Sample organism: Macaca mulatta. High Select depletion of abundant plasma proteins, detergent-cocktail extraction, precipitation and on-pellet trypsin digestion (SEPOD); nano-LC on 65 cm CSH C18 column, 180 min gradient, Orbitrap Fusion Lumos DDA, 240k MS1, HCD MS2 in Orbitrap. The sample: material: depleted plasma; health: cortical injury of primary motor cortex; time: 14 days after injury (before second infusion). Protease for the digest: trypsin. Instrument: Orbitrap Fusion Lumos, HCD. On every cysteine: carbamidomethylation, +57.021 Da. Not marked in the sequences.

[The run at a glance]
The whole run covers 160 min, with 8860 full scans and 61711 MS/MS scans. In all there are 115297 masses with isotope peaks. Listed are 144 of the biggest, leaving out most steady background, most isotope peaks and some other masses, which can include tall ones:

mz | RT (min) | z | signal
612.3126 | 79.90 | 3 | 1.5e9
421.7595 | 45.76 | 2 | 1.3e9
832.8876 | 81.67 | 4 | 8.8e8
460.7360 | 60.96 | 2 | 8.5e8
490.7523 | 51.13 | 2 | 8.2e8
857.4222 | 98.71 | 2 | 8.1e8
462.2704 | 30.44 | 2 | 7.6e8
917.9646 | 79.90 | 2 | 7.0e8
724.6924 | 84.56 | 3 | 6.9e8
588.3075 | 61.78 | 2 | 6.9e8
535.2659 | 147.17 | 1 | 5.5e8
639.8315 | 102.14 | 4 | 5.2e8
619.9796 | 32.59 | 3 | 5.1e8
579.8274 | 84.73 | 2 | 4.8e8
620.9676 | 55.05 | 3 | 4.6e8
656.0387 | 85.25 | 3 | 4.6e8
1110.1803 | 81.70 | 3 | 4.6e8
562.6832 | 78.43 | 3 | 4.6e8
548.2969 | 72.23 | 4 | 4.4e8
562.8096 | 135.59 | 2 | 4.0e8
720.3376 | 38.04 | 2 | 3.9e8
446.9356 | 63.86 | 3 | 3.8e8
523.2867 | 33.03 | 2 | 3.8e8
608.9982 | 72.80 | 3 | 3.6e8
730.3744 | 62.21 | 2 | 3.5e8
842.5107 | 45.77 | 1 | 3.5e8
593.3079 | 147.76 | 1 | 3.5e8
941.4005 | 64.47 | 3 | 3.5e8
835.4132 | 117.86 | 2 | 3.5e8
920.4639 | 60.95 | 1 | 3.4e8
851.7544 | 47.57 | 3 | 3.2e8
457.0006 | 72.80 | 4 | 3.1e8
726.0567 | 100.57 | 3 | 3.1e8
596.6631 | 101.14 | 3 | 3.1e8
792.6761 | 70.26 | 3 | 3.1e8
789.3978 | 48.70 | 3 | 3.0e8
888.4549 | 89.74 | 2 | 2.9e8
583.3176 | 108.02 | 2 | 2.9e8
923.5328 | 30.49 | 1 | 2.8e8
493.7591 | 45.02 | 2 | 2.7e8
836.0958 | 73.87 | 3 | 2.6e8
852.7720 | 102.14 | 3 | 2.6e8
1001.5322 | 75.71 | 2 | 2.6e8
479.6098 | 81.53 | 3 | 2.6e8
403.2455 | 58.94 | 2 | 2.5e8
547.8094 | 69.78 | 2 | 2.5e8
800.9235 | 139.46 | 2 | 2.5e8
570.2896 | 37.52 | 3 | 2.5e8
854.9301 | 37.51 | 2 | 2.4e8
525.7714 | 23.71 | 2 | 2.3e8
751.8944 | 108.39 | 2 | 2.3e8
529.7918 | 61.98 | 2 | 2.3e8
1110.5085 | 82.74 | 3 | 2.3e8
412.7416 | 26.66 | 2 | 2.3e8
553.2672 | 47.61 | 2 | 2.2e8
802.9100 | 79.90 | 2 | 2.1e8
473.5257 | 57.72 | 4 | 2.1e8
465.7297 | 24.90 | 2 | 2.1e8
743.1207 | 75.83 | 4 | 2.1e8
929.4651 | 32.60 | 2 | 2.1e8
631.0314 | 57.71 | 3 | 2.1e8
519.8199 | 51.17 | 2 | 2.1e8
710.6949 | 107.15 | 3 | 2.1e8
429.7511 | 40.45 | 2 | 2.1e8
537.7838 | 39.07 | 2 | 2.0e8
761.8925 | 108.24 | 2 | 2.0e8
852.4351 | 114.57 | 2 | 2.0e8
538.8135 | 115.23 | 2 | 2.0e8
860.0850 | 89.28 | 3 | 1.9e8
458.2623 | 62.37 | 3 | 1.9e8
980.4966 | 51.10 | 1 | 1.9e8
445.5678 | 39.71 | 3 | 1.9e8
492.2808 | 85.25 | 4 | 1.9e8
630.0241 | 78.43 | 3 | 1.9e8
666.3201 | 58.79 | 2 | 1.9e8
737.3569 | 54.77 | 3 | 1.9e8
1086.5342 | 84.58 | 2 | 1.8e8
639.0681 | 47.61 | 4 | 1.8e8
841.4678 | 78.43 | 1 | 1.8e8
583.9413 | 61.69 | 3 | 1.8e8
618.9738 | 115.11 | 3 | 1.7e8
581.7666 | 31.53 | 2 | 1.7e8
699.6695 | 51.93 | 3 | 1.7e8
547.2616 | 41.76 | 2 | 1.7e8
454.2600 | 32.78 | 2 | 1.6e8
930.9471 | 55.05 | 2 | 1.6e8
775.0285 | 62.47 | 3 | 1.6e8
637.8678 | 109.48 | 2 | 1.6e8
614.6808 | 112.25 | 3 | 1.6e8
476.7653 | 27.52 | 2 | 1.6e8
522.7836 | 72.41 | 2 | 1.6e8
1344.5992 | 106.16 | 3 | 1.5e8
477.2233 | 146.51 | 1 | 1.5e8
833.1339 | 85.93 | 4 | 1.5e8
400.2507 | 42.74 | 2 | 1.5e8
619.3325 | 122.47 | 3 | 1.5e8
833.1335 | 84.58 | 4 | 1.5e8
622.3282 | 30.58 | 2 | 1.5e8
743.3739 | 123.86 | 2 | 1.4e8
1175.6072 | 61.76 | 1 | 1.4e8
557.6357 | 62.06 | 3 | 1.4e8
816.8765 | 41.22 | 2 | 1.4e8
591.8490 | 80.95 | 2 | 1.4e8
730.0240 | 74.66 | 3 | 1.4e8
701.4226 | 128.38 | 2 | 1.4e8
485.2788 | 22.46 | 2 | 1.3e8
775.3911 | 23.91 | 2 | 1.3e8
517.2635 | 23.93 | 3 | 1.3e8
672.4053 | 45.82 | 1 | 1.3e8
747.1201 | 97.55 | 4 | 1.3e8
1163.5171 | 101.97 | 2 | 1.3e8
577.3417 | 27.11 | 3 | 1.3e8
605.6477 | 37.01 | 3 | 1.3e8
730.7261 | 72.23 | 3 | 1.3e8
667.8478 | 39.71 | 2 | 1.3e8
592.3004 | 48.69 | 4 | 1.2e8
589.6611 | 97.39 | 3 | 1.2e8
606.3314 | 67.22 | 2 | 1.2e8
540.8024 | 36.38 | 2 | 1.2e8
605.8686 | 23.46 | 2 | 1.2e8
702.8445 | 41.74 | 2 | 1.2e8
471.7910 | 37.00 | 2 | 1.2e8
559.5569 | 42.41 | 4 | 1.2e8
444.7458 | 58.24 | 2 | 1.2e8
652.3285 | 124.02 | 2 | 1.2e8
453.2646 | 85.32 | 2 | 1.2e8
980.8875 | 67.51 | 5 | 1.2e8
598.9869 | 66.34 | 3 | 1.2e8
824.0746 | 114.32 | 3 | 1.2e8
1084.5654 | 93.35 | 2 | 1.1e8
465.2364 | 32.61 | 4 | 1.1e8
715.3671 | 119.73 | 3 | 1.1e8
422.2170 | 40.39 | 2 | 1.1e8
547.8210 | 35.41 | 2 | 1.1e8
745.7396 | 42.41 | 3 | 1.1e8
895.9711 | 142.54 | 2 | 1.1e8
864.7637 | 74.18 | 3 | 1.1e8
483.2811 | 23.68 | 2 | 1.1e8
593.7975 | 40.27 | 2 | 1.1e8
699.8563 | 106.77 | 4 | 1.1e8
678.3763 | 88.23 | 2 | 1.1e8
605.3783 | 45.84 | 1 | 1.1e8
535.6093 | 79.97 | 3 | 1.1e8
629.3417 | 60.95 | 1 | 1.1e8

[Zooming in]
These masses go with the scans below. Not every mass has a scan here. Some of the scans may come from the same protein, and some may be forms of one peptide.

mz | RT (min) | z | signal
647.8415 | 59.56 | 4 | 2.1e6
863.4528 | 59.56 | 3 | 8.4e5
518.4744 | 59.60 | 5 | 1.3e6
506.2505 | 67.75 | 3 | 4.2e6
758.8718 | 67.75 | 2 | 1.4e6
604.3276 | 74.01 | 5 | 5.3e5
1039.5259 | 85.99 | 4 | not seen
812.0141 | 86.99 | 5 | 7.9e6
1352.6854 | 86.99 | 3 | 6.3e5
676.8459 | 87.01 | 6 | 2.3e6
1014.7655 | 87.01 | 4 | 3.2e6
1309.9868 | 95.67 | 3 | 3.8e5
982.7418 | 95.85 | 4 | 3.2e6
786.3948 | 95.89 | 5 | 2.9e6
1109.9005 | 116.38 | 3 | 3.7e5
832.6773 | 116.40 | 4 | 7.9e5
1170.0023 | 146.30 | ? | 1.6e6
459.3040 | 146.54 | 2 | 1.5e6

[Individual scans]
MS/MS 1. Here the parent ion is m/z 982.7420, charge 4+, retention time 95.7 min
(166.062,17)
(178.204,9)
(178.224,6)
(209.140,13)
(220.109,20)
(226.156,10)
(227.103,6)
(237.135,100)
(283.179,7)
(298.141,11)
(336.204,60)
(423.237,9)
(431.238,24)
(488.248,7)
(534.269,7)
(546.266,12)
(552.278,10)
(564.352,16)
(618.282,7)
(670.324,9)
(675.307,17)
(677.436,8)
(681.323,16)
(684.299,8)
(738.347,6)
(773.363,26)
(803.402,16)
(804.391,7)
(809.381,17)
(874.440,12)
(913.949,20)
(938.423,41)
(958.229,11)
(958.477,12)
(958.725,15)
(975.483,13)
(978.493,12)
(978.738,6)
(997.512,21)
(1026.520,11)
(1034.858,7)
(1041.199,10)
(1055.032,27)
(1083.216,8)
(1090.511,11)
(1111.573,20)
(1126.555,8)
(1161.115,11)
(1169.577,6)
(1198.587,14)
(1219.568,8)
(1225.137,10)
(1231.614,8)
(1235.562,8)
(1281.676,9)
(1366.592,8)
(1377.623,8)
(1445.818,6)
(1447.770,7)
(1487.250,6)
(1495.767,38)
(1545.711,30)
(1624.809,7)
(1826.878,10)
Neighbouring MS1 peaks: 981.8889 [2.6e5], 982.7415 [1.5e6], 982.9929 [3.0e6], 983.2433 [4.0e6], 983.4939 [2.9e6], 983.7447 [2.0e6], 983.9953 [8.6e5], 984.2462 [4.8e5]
Rank 1: VHVSEEGAEPEAMLQVLGPKPALPAGTEDTAKEDAANR (confidence 99%)
Source protein: Gelsolin (GSN, F7HP21)
Fragment assignments: {"y4": 431.24, "y5 +D": 546.27, "y6 +E": 675.31, "y7 +K": 803.40, "y8 +A": 874.44, "y9 +T": 975.48, "y9²⁺": 488.25, "y10 +D": 1090.51, "y11 +E": 1219.57, "y13 +GT": 1377.62, "y15 +PA": 1545.71, "y15²⁺": 773.36, "y18 +PAL": 1826.88, "y18²⁺": 913.95, "y20²⁺ +PK": 1026.52, "y21²⁺ +G": 1055.03, "y22²⁺ +L": 1111.57, "y23²⁺ +V": 1161.12, "y24²⁺ +Q": 1225.14, "y25²⁺ +L": 1281.68, "y29²⁺": 1495.77, "y29³⁺": 997.51, "y32³⁺ +GAE": 1083.22, "b2 +VH": 237.14, "b3 +V": 336.20, "b4 +S": 423.24, "b5 +E": 552.28, "b6 +E": 681.32, "b7 +G": 738.35, "b8 +A": 809.38, "b9 +E": 938.42, "b12 +PEA": 1235.56, "b12²⁺": 618.28, "b13 +M": 1366.59, "y29-NH3²⁺": 1487.25, "b5-H2O": 534.27, "a2": 209.14, "p-NH3⁴⁺": 978.49, "int PK": 226.16, "int EP": 227.10, "int GPK": 283.18, "int AEP": 298.14, "int PEAMLQ": 670.32, "p-NH3⁴⁺ isotope": 978.74}

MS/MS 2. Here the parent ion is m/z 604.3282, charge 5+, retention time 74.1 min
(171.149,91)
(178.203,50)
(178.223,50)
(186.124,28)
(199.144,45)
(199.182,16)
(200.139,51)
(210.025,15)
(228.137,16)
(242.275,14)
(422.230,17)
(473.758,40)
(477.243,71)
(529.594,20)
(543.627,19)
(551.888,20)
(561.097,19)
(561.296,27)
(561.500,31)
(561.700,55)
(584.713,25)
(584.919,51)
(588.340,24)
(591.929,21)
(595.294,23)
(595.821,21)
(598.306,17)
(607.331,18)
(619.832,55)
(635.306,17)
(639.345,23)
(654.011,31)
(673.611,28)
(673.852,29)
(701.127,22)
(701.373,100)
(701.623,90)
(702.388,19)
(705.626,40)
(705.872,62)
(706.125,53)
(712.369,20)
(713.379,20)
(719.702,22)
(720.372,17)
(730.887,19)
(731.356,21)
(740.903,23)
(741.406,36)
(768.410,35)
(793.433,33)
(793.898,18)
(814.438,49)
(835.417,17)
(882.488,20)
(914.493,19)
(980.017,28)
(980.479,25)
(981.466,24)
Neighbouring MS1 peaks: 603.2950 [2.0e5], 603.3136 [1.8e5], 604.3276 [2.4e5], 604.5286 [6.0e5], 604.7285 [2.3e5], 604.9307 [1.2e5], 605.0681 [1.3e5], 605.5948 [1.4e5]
Rank 1: VVQGKEPAHLMSLFGGKPM[+15.9949]IIYKGGTSR (confidence 90%)
Source protein: Gelsolin (GSN, F7HP21)
Fragment assignments: {"y5": 477.24, "y7 +YK": 768.41, "y11²⁺": 619.83, "y14²⁺ +GGK": 740.90, "y15²⁺ +F": 814.44, "y17²⁺ +SL": 914.49, "y18²⁺ +M": 980.02, "b2 +VV": 199.14, "b9²⁺": 473.76, "b11²⁺ +LM": 595.82, "b12²⁺ +S": 639.35, "a2": 171.15, "y14²⁺ isotope": 741.41}

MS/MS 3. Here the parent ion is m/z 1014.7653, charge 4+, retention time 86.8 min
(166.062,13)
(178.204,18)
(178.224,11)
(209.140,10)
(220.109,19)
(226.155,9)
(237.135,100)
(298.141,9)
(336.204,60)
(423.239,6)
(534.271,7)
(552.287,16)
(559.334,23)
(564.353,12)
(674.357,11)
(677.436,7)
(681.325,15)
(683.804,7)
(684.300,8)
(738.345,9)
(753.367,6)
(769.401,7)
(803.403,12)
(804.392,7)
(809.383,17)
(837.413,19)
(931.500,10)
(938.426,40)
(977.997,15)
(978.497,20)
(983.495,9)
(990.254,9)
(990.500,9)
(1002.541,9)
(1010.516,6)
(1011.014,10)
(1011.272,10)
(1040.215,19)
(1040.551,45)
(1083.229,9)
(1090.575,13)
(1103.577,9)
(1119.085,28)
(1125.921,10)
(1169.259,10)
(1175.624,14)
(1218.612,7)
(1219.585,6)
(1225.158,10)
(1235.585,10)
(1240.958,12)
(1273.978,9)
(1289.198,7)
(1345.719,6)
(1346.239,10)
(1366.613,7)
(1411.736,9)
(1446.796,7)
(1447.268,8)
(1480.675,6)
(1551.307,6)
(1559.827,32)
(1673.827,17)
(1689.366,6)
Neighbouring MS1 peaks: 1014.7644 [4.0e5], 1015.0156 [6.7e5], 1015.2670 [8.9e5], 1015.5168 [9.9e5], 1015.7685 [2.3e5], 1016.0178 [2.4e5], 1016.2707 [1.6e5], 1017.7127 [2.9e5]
Against scan 1, the neutral mass is about 128.09 Da heavier. Recurring here: scan 1's b3, b4, b5, b6, b7, b8, b9 and b13. Shifted by that mass: scan 1's y4 to 559.33 (y5 here), y5 to 674.36 (y6 here), y6 to 803.40 (y7 here), y7 to 931.50 (y8 here), y8 to 1002.54 (y9 here).
Rank 1: VHVSEEGAEPEAMLQVLGPKPALPAGTEDTAKEDAANRK (confidence 99%)
Source protein: Gelsolin (GSN, F7HP21)
Fragment assignments: {"y5": 559.33, "y6 +D": 674.36, "y7 +E": 803.40, "y8 +K": 931.50, "y9 +A": 1002.54, "y10 +T": 1103.58, "y11 +D": 1218.61, "y14²⁺ +GTE": 753.37, "y16 +PA": 1673.83, "y16²⁺": 837.41, "y19²⁺ +PAL": 978.00, "y21²⁺ +PK": 1090.58, "y22²⁺ +G": 1119.09, "y23²⁺ +L": 1175.62, "y24²⁺ +V": 1225.16, "y25²⁺ +Q": 1289.20, "y26²⁺ +L": 1345.72, "y30²⁺": 1559.83, "y30³⁺": 1040.22, "y31³⁺ +E": 1083.23, "y33³⁺ +GA": 1125.92, "y36³⁺ +SEE": 1240.96, "y37³⁺ +V": 1273.98, "b2 +VH": 237.14, "b3 +V": 336.20, "b4 +S": 423.24, "b5 +E": 552.29, "b6 +E": 681.33, "b7 +G": 738.35, "b8 +A": 809.38, "b9 +E": 938.43, "b13": 1366.61, "b13²⁺": 683.80, "y30-NH3²⁺": 1551.31, "b5-H2O": 534.27, "b19-H2O²⁺": 978.50, "a2": 209.14, "p-NH3⁴⁺": 1010.52, "int PK": 226.16, "int AEP": 298.14, "b13²⁺ isotope": 684.30, "y30³⁺ isotope": 1040.55}

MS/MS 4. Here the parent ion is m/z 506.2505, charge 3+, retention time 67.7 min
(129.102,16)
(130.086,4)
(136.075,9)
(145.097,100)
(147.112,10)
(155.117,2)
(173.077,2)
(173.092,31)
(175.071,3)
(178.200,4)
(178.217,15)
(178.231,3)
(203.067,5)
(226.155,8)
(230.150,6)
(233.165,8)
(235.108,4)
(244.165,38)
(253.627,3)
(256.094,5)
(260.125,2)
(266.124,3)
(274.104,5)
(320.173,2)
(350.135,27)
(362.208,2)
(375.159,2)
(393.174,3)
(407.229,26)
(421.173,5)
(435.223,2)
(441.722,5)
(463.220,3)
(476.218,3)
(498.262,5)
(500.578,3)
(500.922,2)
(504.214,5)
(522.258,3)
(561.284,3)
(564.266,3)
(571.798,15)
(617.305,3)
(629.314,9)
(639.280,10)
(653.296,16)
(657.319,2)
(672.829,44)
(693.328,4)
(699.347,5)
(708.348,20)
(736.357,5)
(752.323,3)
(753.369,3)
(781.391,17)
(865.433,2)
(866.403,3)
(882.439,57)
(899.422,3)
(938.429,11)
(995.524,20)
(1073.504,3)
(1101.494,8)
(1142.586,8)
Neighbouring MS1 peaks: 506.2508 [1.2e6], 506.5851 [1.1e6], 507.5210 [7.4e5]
Rank 1: TASDFITKMDYPK (confidence 99%)
Source protein: Gelsolin (GSN, F7HP21)
Fragment assignments: {"y1 +K": 147.11, "y2 +P": 244.17, "y3 +Y": 407.23, "y4 +D": 522.26, "y5 +M": 653.30, "y6 +K": 781.39, "y7 +T": 882.44, "y7²⁺": 441.72, "y8 +I": 995.52, "y8²⁺": 498.26, "y9 +F": 1142.59, "y9²⁺": 571.80, "y10²⁺ +D": 629.31, "y11²⁺ +S": 672.83, "y12²⁺ +A": 708.35, "b2 +TA": 173.09, "b3 +S": 260.13, "b7": 736.36, "y1-H2O": 129.10, "y1-NH3": 130.09, "y2-H2O": 226.16, "y12-H2O²⁺": 699.35, "b5-H2O": 504.21, "a2": 145.10, "p-NH3³⁺": 500.58, "int SD-CO": 175.07, "int SD": 203.07, "int TK": 230.15, "int ASD-H2O": 256.09, "int ASD": 274.10, "int SDF": 350.14, "int FIT": 362.21, "int ASDF": 421.17, "int SDFI": 463.22, "int TKMD": 476.22, "imm Y": 136.08}

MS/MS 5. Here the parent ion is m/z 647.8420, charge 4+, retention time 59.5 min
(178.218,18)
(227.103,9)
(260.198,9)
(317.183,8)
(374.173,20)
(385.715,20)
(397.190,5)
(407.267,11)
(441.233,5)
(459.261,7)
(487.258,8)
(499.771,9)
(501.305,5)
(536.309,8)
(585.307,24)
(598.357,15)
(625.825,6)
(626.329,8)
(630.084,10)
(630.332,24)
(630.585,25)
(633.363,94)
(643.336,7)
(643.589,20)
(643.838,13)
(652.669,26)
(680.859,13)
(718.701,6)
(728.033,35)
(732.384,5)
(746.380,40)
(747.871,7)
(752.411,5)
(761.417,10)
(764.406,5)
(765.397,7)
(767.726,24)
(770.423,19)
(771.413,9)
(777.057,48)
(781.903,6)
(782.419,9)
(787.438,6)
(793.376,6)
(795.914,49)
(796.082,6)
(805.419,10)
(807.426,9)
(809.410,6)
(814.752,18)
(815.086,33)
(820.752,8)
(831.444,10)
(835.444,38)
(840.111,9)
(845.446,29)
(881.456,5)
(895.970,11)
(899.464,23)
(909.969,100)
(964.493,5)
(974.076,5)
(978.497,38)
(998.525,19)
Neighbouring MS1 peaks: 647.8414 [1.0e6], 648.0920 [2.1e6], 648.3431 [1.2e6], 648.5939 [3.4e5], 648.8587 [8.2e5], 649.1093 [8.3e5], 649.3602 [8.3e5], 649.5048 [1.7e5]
Rank 1: APQGRVPEARPNSMVVEHPEFLK (confidence 99%)
Source protein: Gelsolin (GSN, F7HP21)
Fragment assignments: {"y2 +LK": 260.20, "y3 +F": 407.27, "y4 +E": 536.31, "y5 +P": 633.36, "y5²⁺": 317.18, "y6 +H": 770.42, "y6²⁺": 385.72, "y7 +E": 899.46, "y8 +V": 998.53, "y8²⁺": 499.77, "y15³⁺": 585.31, "y21³⁺": 807.43, "y22⁴⁺ +P": 630.08, "b8": 835.44, "b13²⁺": 680.86, "b14²⁺ +M": 746.38, "b15²⁺ +V": 795.91, "b16²⁺ +V": 845.45, "b17²⁺ +E": 909.97, "b18²⁺ +H": 978.50, "b18³⁺": 652.67, "b20³⁺ +PE": 728.03, "b21³⁺ +F": 777.06, "b22³⁺ +L": 814.75, "y6-H2O": 752.41, "y7-H2O": 881.46, "y7-H2O²⁺": 441.23, "p-H2O⁴⁺": 643.34, "p-NH3⁴⁺": 643.59, "int PE": 227.10, "int PEF": 374.17, "int PEFL": 487.26, "y22⁴⁺ isotope": 630.33, "y22⁴⁺ 2nd isotope": 630.59, "p-NH3⁴⁺ isotope": 643.84, "b22³⁺ isotope": 815.09}

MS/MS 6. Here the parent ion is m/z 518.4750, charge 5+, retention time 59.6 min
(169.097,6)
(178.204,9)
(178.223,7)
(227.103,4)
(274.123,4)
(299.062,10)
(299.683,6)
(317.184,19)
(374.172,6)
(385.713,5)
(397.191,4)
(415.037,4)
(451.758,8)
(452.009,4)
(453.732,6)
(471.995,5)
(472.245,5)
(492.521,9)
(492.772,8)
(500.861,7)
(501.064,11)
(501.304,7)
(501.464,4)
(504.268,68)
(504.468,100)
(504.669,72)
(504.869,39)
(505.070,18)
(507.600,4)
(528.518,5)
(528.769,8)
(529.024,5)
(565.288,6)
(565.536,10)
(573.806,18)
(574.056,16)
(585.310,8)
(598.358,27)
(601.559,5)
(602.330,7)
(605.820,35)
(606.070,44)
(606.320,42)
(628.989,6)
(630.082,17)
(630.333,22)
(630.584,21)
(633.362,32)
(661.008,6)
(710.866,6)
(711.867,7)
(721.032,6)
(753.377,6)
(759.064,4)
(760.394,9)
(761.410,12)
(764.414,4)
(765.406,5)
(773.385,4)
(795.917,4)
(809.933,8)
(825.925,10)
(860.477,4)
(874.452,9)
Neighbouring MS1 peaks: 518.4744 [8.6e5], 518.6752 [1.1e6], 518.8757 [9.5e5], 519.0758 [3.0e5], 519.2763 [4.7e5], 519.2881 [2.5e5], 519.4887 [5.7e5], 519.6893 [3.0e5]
Same neutral mass as scan 5, in a different charge state and at about the same time. Recurring here: scan 5's b15²⁺, y5, y5²⁺, y6²⁺ and y15³⁺.
Rank 1: APQGRVPEARPNSMVVEHPEFLK (confidence 60%); something else (confidence 40%)
Source protein: Gelsolin (GSN, F7HP21), if the peptide is right
Fragment assignments: {"y5": 633.36, "y5²⁺": 317.18, "y6²⁺ +H": 385.71, "y15³⁺": 585.31, "y22⁵⁺": 504.27, "b2 +AP": 169.10, "b15²⁺": 795.92, "y10-H2O²⁺": 605.82, "y10-NH3²⁺": 606.32, "y22⁵⁺ isotope": 504.47, "y22⁵⁺ 2nd isotope": 504.67, "y22⁵⁺ 3rd isotope": 504.87}

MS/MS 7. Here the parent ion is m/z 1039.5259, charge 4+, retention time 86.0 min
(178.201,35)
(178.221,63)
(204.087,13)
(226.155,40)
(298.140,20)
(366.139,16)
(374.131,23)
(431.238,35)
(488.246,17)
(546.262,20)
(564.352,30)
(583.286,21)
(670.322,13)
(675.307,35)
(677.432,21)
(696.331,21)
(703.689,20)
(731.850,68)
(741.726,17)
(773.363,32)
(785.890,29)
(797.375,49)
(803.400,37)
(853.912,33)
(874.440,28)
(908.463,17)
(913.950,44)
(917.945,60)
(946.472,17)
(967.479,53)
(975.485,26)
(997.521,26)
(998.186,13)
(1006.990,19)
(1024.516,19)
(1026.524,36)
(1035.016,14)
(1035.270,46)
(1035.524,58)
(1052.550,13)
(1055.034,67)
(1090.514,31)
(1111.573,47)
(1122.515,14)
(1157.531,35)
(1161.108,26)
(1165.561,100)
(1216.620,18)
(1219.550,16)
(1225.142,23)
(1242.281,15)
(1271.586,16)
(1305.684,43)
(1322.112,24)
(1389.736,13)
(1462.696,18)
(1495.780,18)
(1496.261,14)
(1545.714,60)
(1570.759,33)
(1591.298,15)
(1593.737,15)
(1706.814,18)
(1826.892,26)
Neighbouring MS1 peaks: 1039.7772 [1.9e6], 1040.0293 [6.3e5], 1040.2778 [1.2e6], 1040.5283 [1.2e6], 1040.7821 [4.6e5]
Against scan 1, the neutral mass is about 227.14 Da heavier. Shared peaks include that scan's y18²⁺, y20²⁺, y21²⁺, y22²⁺, y23²⁺, y24²⁺, y29²⁺ and y29³⁺. Moved by the same mass, divided by the ion's charge: scan 1's b6 to 908.46 (b8 here), b9 to 1165.56 (b11 here), b12 to 1462.70 (b14 here), b12²⁺ to 731.85 (b14²⁺ here), b13 to 1593.74 (b15 here).
Rank 1: ARVHVSEEGAEPEAMLQVLGPKPALPAGTEDTAKEDAANR (confidence 99%)
Source protein: Gelsolin (GSN, F7HP21)
Fragment assignments: {"y4": 431.24, "y5 +D": 546.26, "y6 +E": 675.31, "y7 +K": 803.40, "y8 +A": 874.44, "y9 +T": 975.49, "y9²⁺": 488.25, "y10 +D": 1090.51, "y11 +E": 1219.55, "y15": 1545.71, "y15²⁺": 773.36, "y18 +PAL": 1826.89, "y18²⁺": 913.95, "y20²⁺ +PK": 1026.52, "y21²⁺ +G": 1055.03, "y21³⁺": 703.69, "y22²⁺ +L": 1111.57, "y23²⁺ +V": 1161.11, "y24²⁺ +Q": 1225.14, "y29²⁺": 1495.78, "y29³⁺": 997.52, "b8": 908.46, "b11 +GAE": 1165.56, "b11²⁺": 583.29, "b13²⁺ +PE": 696.33, "b14 +A": 1462.70, "b14²⁺": 731.85, "b15 +M": 1593.74, "b15²⁺": 797.38, "b16 +L": 1706.81, "b16²⁺": 853.91, "b17²⁺ +Q": 917.95, "b18²⁺ +V": 967.48, "b25²⁺": 1305.68, "b27²⁺ +PA": 1389.74, "b36³⁺": 1242.28, "y24-NH3²⁺": 1216.62, "p-H2O⁴⁺": 1035.02, "p-NH3⁴⁺": 1035.27, "int PK": 226.16, "int AEP": 298.14, "int PEAMLQ": 670.32, "p-NH3⁴⁺ isotope": 1035.52}

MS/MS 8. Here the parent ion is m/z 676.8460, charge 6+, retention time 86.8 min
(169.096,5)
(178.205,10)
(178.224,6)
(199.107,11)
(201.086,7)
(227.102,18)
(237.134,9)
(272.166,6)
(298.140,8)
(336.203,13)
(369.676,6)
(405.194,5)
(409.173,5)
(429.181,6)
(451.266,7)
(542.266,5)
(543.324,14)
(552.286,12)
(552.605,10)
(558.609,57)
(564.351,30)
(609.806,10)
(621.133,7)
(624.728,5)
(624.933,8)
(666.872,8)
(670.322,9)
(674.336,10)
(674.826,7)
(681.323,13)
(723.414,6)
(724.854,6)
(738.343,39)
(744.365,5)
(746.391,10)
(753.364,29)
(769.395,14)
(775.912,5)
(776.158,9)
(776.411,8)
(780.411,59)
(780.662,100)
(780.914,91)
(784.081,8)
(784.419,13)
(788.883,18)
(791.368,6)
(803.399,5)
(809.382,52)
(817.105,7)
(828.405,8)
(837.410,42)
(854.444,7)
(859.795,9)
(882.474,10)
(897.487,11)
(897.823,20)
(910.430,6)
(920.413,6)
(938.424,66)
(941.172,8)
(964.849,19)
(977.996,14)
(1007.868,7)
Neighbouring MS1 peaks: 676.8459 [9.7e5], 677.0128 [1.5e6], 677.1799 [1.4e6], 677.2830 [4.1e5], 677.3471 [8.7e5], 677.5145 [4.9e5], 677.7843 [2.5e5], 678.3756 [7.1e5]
Same neutral mass as scan 3, at another charge and at about the same time. Recurring here: scan 3's b6, b7, b8, b9, y7, y14²⁺, y16²⁺ and y19²⁺.
Rank 1: VHVSEEGAEPEAMLQVLGPKPALPAGTEDTAKEDAANRK (confidence 99%)
Source protein: Gelsolin (GSN, F7HP21)
Fragment assignments: {"y7": 803.40, "y11²⁺": 609.81, "y12²⁺ +E": 674.34, "y13²⁺ +T": 724.85, "y14²⁺ +G": 753.36, "y15²⁺ +A": 788.88, "y16²⁺ +P": 837.41, "y16³⁺": 558.61, "y19²⁺ +PAL": 978.00, "y22³⁺ +GPK": 746.39, "y23³⁺ +L": 784.08, "y24³⁺ +V": 817.11, "y25³⁺ +Q": 859.80, "y26³⁺ +L": 897.49, "y27³⁺ +M": 941.17, "y28³⁺ +A": 964.85, "y29³⁺ +E": 1007.87, "b2 +VH": 237.13, "b3 +V": 336.20, "b6 +SEE": 681.32, "b7 +G": 738.34, "b7²⁺": 369.68, "b8 +A": 809.38, "b8²⁺": 405.19, "b9 +E": 938.42, "y14-H2O²⁺": 744.37, "y16-H2O²⁺": 828.41, "b8-H2O": 791.37, "b9-H2O": 920.41, "a9": 910.43, "int PA": 169.10, "int EP-CO": 199.11, "int AE": 201.09, "int EP": 227.10, "int AEP": 298.14, "int PEAM": 429.18, "int PEAML": 542.27, "int PEAMLQ": 670.32, "y23³⁺ isotope": 784.42, "y26³⁺ isotope": 897.82}

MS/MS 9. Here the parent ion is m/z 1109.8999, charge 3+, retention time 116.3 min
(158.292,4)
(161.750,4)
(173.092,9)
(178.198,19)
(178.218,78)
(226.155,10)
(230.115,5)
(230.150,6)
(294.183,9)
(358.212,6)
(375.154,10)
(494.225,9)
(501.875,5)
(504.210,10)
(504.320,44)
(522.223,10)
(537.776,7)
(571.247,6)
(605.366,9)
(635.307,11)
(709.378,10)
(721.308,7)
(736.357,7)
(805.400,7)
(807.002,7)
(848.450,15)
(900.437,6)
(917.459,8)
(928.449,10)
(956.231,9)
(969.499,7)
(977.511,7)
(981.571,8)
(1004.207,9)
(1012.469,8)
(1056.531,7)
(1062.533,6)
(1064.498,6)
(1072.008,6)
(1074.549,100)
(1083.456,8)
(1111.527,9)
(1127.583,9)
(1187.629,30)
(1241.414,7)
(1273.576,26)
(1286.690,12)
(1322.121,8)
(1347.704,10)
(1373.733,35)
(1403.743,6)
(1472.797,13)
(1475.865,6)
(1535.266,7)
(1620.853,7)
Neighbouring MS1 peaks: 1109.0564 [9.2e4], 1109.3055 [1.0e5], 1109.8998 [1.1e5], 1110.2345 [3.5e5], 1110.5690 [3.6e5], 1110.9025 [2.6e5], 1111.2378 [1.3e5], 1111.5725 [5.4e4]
Compared with scan 4, the neutral mass is about 1810.95 Da heavier. Shared peaks include scan 4's b2 and b7. Moved by the same mass, divided by the ion's charge: that scan's y8²⁺ to 1403.74 (y25²⁺ here).
Rank 1: TASDFITKMDYPKQTQVSVLPEGGETPLFK (confidence 99%)
Source protein: Gelsolin (GSN, F7HP21)
Fragment assignments: {"y2 +FK": 294.18, "y4 +PL": 504.32, "y5 +T": 605.37, "y8 +GGE": 848.45, "y9 +E": 977.51, "y10 +P": 1074.55, "y10²⁺": 537.78, "y11 +L": 1187.63, "y12 +V": 1286.69, "y13 +S": 1373.73, "y14 +V": 1472.80, "y25²⁺": 1403.74, "b2 +TA": 173.09, "b4 +SD": 375.15, "b5 +F": 522.22, "b6 +I": 635.31, "b7 +T": 736.36, "b11": 1273.58, "b16²⁺": 928.45, "b20²⁺": 1127.58, "y10-H2O": 1056.53, "b5-H2O": 504.21, "b19-NH3²⁺": 1062.53, "a5": 494.23, "int PK": 226.16, "int QT": 230.12, "int TK": 230.15, "int KQT": 358.21}

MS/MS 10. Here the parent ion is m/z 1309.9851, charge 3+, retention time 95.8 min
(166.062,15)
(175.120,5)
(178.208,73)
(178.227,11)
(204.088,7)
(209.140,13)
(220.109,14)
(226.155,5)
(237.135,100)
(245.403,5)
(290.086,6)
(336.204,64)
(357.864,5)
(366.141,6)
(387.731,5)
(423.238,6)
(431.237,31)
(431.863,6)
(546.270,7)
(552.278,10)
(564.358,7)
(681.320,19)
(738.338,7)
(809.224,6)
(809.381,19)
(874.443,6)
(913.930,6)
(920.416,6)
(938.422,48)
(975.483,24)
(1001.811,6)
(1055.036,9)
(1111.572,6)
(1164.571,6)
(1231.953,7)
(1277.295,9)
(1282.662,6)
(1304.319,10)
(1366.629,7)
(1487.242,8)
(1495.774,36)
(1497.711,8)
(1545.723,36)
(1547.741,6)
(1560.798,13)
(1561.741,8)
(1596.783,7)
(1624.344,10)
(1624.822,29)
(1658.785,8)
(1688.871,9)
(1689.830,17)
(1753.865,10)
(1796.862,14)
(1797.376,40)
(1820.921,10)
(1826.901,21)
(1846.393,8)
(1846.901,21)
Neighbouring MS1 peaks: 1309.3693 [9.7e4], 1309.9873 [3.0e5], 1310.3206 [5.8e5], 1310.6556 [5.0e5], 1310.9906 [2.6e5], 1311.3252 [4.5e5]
The same neutral mass as scan 1, in a different charge state and at about the same time. The peaks in common include scan 1's y8, y9, y15, y18, y18²⁺, y21²⁺, y22²⁺ and y29²⁺.
Rank 1: VHVSEEGAEPEAMLQVLGPKPALPAGTEDTAKEDAANR (confidence 90%)
Source protein: Gelsolin (GSN, F7HP21)
Fragment assignments: {"y1 +R": 175.12, "y4 +AAN": 431.24, "y5 +D": 546.27, "y8 +AKE": 874.44, "y9 +T": 975.48, "y15": 1545.72, "y16 +L": 1658.79, "y18 +PA": 1826.90, "y18²⁺": 913.93, "y21²⁺ +GPK": 1055.04, "y22²⁺ +L": 1111.57, "y29²⁺": 1495.77, "y32²⁺ +GAE": 1624.34, "y33²⁺ +E": 1688.87, "y35²⁺ +SE": 1796.86, "y36²⁺ +V": 1846.39, "b2 +VH": 237.14, "b3 +V": 336.20, "b4 +S": 423.24, "b5 +E": 552.28, "b6 +E": 681.32, "b7 +G": 738.34, "b8 +A": 809.38, "b9 +E": 938.42, "y29-NH3²⁺": 1487.24, "b9-H2O": 920.42, "a2": 209.14, "p-NH3³⁺": 1304.32, "int PK": 226.16, "y35²⁺ isotope": 1797.38, "y36²⁺ isotope": 1846.90}

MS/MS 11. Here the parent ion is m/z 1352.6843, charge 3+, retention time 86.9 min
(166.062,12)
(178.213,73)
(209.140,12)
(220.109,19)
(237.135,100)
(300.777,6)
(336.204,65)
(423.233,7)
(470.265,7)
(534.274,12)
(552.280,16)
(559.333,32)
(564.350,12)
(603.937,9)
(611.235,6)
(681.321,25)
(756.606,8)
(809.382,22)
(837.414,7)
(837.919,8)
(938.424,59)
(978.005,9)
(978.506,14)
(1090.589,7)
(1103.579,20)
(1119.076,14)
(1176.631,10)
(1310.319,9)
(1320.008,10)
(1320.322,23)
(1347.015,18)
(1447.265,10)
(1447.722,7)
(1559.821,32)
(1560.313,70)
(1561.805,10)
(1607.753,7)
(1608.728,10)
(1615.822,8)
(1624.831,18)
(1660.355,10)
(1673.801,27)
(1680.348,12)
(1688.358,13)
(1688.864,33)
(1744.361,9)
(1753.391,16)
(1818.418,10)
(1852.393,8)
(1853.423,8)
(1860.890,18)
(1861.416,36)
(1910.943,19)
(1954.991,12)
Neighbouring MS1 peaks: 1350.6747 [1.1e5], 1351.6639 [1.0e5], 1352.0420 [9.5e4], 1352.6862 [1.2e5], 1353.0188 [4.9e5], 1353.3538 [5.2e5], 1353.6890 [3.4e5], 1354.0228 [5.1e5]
The same neutral mass as scan 3, at another charge and at about the same time. The peaks in common include scan 3's y5, y10, y16, y16²⁺, y19²⁺, y21²⁺, y22²⁺ and y30²⁺.
Rank 1: VHVSEEGAEPEAMLQVLGPKPALPAGTEDTAKEDAANRK (confidence 90%)
Source protein: Gelsolin (GSN, F7HP21)
Fragment assignments: {"y5": 559.33, "y10": 1103.58, "y16": 1673.80, "y16²⁺": 837.41, "y19 +PAL": 1954.99, "y19²⁺": 978.01, "y21²⁺ +PK": 1090.59, "y22²⁺ +G": 1119.08, "y30²⁺": 1559.82, "y33²⁺ +GAE": 1688.36, "b2 +VH": 237.14, "b3 +V": 336.20, "b4 +S": 423.23, "b5 +E": 552.28, "b6 +E": 681.32, "b8 +GA": 809.38, "b9 +E": 938.42, "b15": 1607.75, "y31-NH3²⁺": 1615.82, "y34-NH3²⁺": 1744.36, "y36-NH3²⁺": 1852.39, "b5-H2O": 534.27, "a2": 209.14, "p-NH3³⁺": 1347.02, "y16²⁺ isotope": 837.92, "y19²⁺ isotope": 978.51, "y30²⁺ isotope": 1560.31, "y33²⁺ isotope": 1688.86}

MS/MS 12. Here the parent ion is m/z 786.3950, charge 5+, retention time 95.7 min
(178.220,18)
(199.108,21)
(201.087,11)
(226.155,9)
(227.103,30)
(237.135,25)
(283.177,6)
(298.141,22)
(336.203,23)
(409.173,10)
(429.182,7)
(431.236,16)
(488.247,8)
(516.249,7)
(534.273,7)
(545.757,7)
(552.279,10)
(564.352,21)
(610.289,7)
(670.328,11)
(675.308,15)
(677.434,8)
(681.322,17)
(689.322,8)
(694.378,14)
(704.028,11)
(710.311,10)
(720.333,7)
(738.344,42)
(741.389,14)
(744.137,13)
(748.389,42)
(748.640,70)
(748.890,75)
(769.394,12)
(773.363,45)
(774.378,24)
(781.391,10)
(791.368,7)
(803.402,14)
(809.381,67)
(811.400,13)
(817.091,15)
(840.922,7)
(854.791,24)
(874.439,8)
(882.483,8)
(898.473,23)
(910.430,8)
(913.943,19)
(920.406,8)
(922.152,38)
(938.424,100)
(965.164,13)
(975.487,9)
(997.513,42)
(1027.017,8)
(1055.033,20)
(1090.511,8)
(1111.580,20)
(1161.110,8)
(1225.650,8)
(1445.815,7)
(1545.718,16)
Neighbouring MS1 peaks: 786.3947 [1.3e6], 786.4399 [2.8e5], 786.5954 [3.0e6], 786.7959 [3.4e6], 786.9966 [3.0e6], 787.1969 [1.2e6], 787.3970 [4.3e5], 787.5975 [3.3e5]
Same neutral mass as scan 1, in a different charge state and at about the same time. Shared peaks include that scan's y10, y15, y15²⁺, y18²⁺, y21²⁺, y22²⁺, y23²⁺ and y29³⁺.
Rank 1: VHVSEEGAEPEAMLQVLGPKPALPAGTEDTAKEDAANR (confidence 99%)
Source protein: Gelsolin (GSN, F7HP21)
Fragment assignments: {"y4": 431.24, "y6 +ED": 675.31, "y7 +K": 803.40, "y8 +A": 874.44, "y9 +T": 975.49, "y9²⁺": 488.25, "y10 +D": 1090.51, "y10²⁺": 545.76, "y11²⁺ +E": 610.29, "y13²⁺ +GT": 689.32, "y15 +PA": 1545.72, "y15²⁺": 773.36, "y18²⁺ +PAL": 913.94, "y21²⁺ +GPK": 1055.03, "y22²⁺ +L": 1111.58, "y22³⁺": 741.39, "y23²⁺ +V": 1161.11, "y24³⁺ +Q": 817.09, "y25³⁺ +L": 854.79, "y26³⁺ +M": 898.47, "y27³⁺ +A": 922.15, "y28³⁺ +E": 965.16, "y29³⁺ +P": 997.51, "b2 +VH": 237.14, "b3 +V": 336.20, "b5 +SE": 552.28, "b6 +E": 681.32, "b7 +G": 738.34, "b8 +A": 809.38, "b9 +E": 938.42, "b5-H2O": 534.27, "b7-H2O": 720.33, "b8-H2O": 791.37, "b9-H2O": 920.41, "a8": 781.39, "a9": 910.43, "int EP-CO": 199.11, "int AE": 201.09, "int PK": 226.16, "int EP": 227.10, "int GPK": 283.18, "int AEP": 298.14, "int PEAM": 429.18, "int PEAMLQ": 670.33}

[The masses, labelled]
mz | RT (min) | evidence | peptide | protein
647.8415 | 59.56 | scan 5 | APQGRVPEARPNSMVVEHPEFLK | GSN
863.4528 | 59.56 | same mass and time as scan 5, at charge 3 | APQGRVPEARPNSMVVEHPEFLK | GSN
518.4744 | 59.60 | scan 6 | APQGRVPEARPNSMVVEHPEFLK (uncertain) | GSN, if the peptide is right
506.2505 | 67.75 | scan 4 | TASDFITKMDYPK | GSN
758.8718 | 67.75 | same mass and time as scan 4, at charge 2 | TASDFITKMDYPK | GSN
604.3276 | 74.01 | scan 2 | VVQGKEPAHLMSLFGGKPM[+15.9949]IIYKGGTSR | GSN
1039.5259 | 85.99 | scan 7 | ARVHVSEEGAEPEAMLQVLGPKPALPAGTEDTAKEDAANR | GSN
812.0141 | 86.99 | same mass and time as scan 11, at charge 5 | VHVSEEGAEPEAMLQVLGPKPALPAGTEDTAKEDAANRK | GSN
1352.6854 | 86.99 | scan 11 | VHVSEEGAEPEAMLQVLGPKPALPAGTEDTAKEDAANRK | GSN
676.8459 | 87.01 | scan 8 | VHVSEEGAEPEAMLQVLGPKPALPAGTEDTAKEDAANRK | GSN
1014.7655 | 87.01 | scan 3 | VHVSEEGAEPEAMLQVLGPKPALPAGTEDTAKEDAANRK | GSN
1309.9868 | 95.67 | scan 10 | VHVSEEGAEPEAMLQVLGPKPALPAGTEDTAKEDAANR | GSN
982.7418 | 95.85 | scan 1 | VHVSEEGAEPEAMLQVLGPKPALPAGTEDTAKEDAANR | GSN
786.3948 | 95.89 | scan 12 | VHVSEEGAEPEAMLQVLGPKPALPAGTEDTAKEDAANR | GSN
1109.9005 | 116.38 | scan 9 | TASDFITKMDYPKQTQVSVLPEGGETPLFK | GSN
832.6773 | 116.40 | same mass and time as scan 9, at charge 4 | TASDFITKMDYPKQTQVSVLPEGGETPLFK | GSN
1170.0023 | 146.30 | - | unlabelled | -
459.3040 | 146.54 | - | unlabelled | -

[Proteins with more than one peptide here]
- Scans 1, 2, 3, 4, 5, 7, 8, 9, 10, 11 and 12: 7 peptides of Gelsolin (GSN, F7HP21). These scans cover residues 66-88, 283-323, 388-417 and 553-580 of its 809 residues. Scan 6 may belong here too.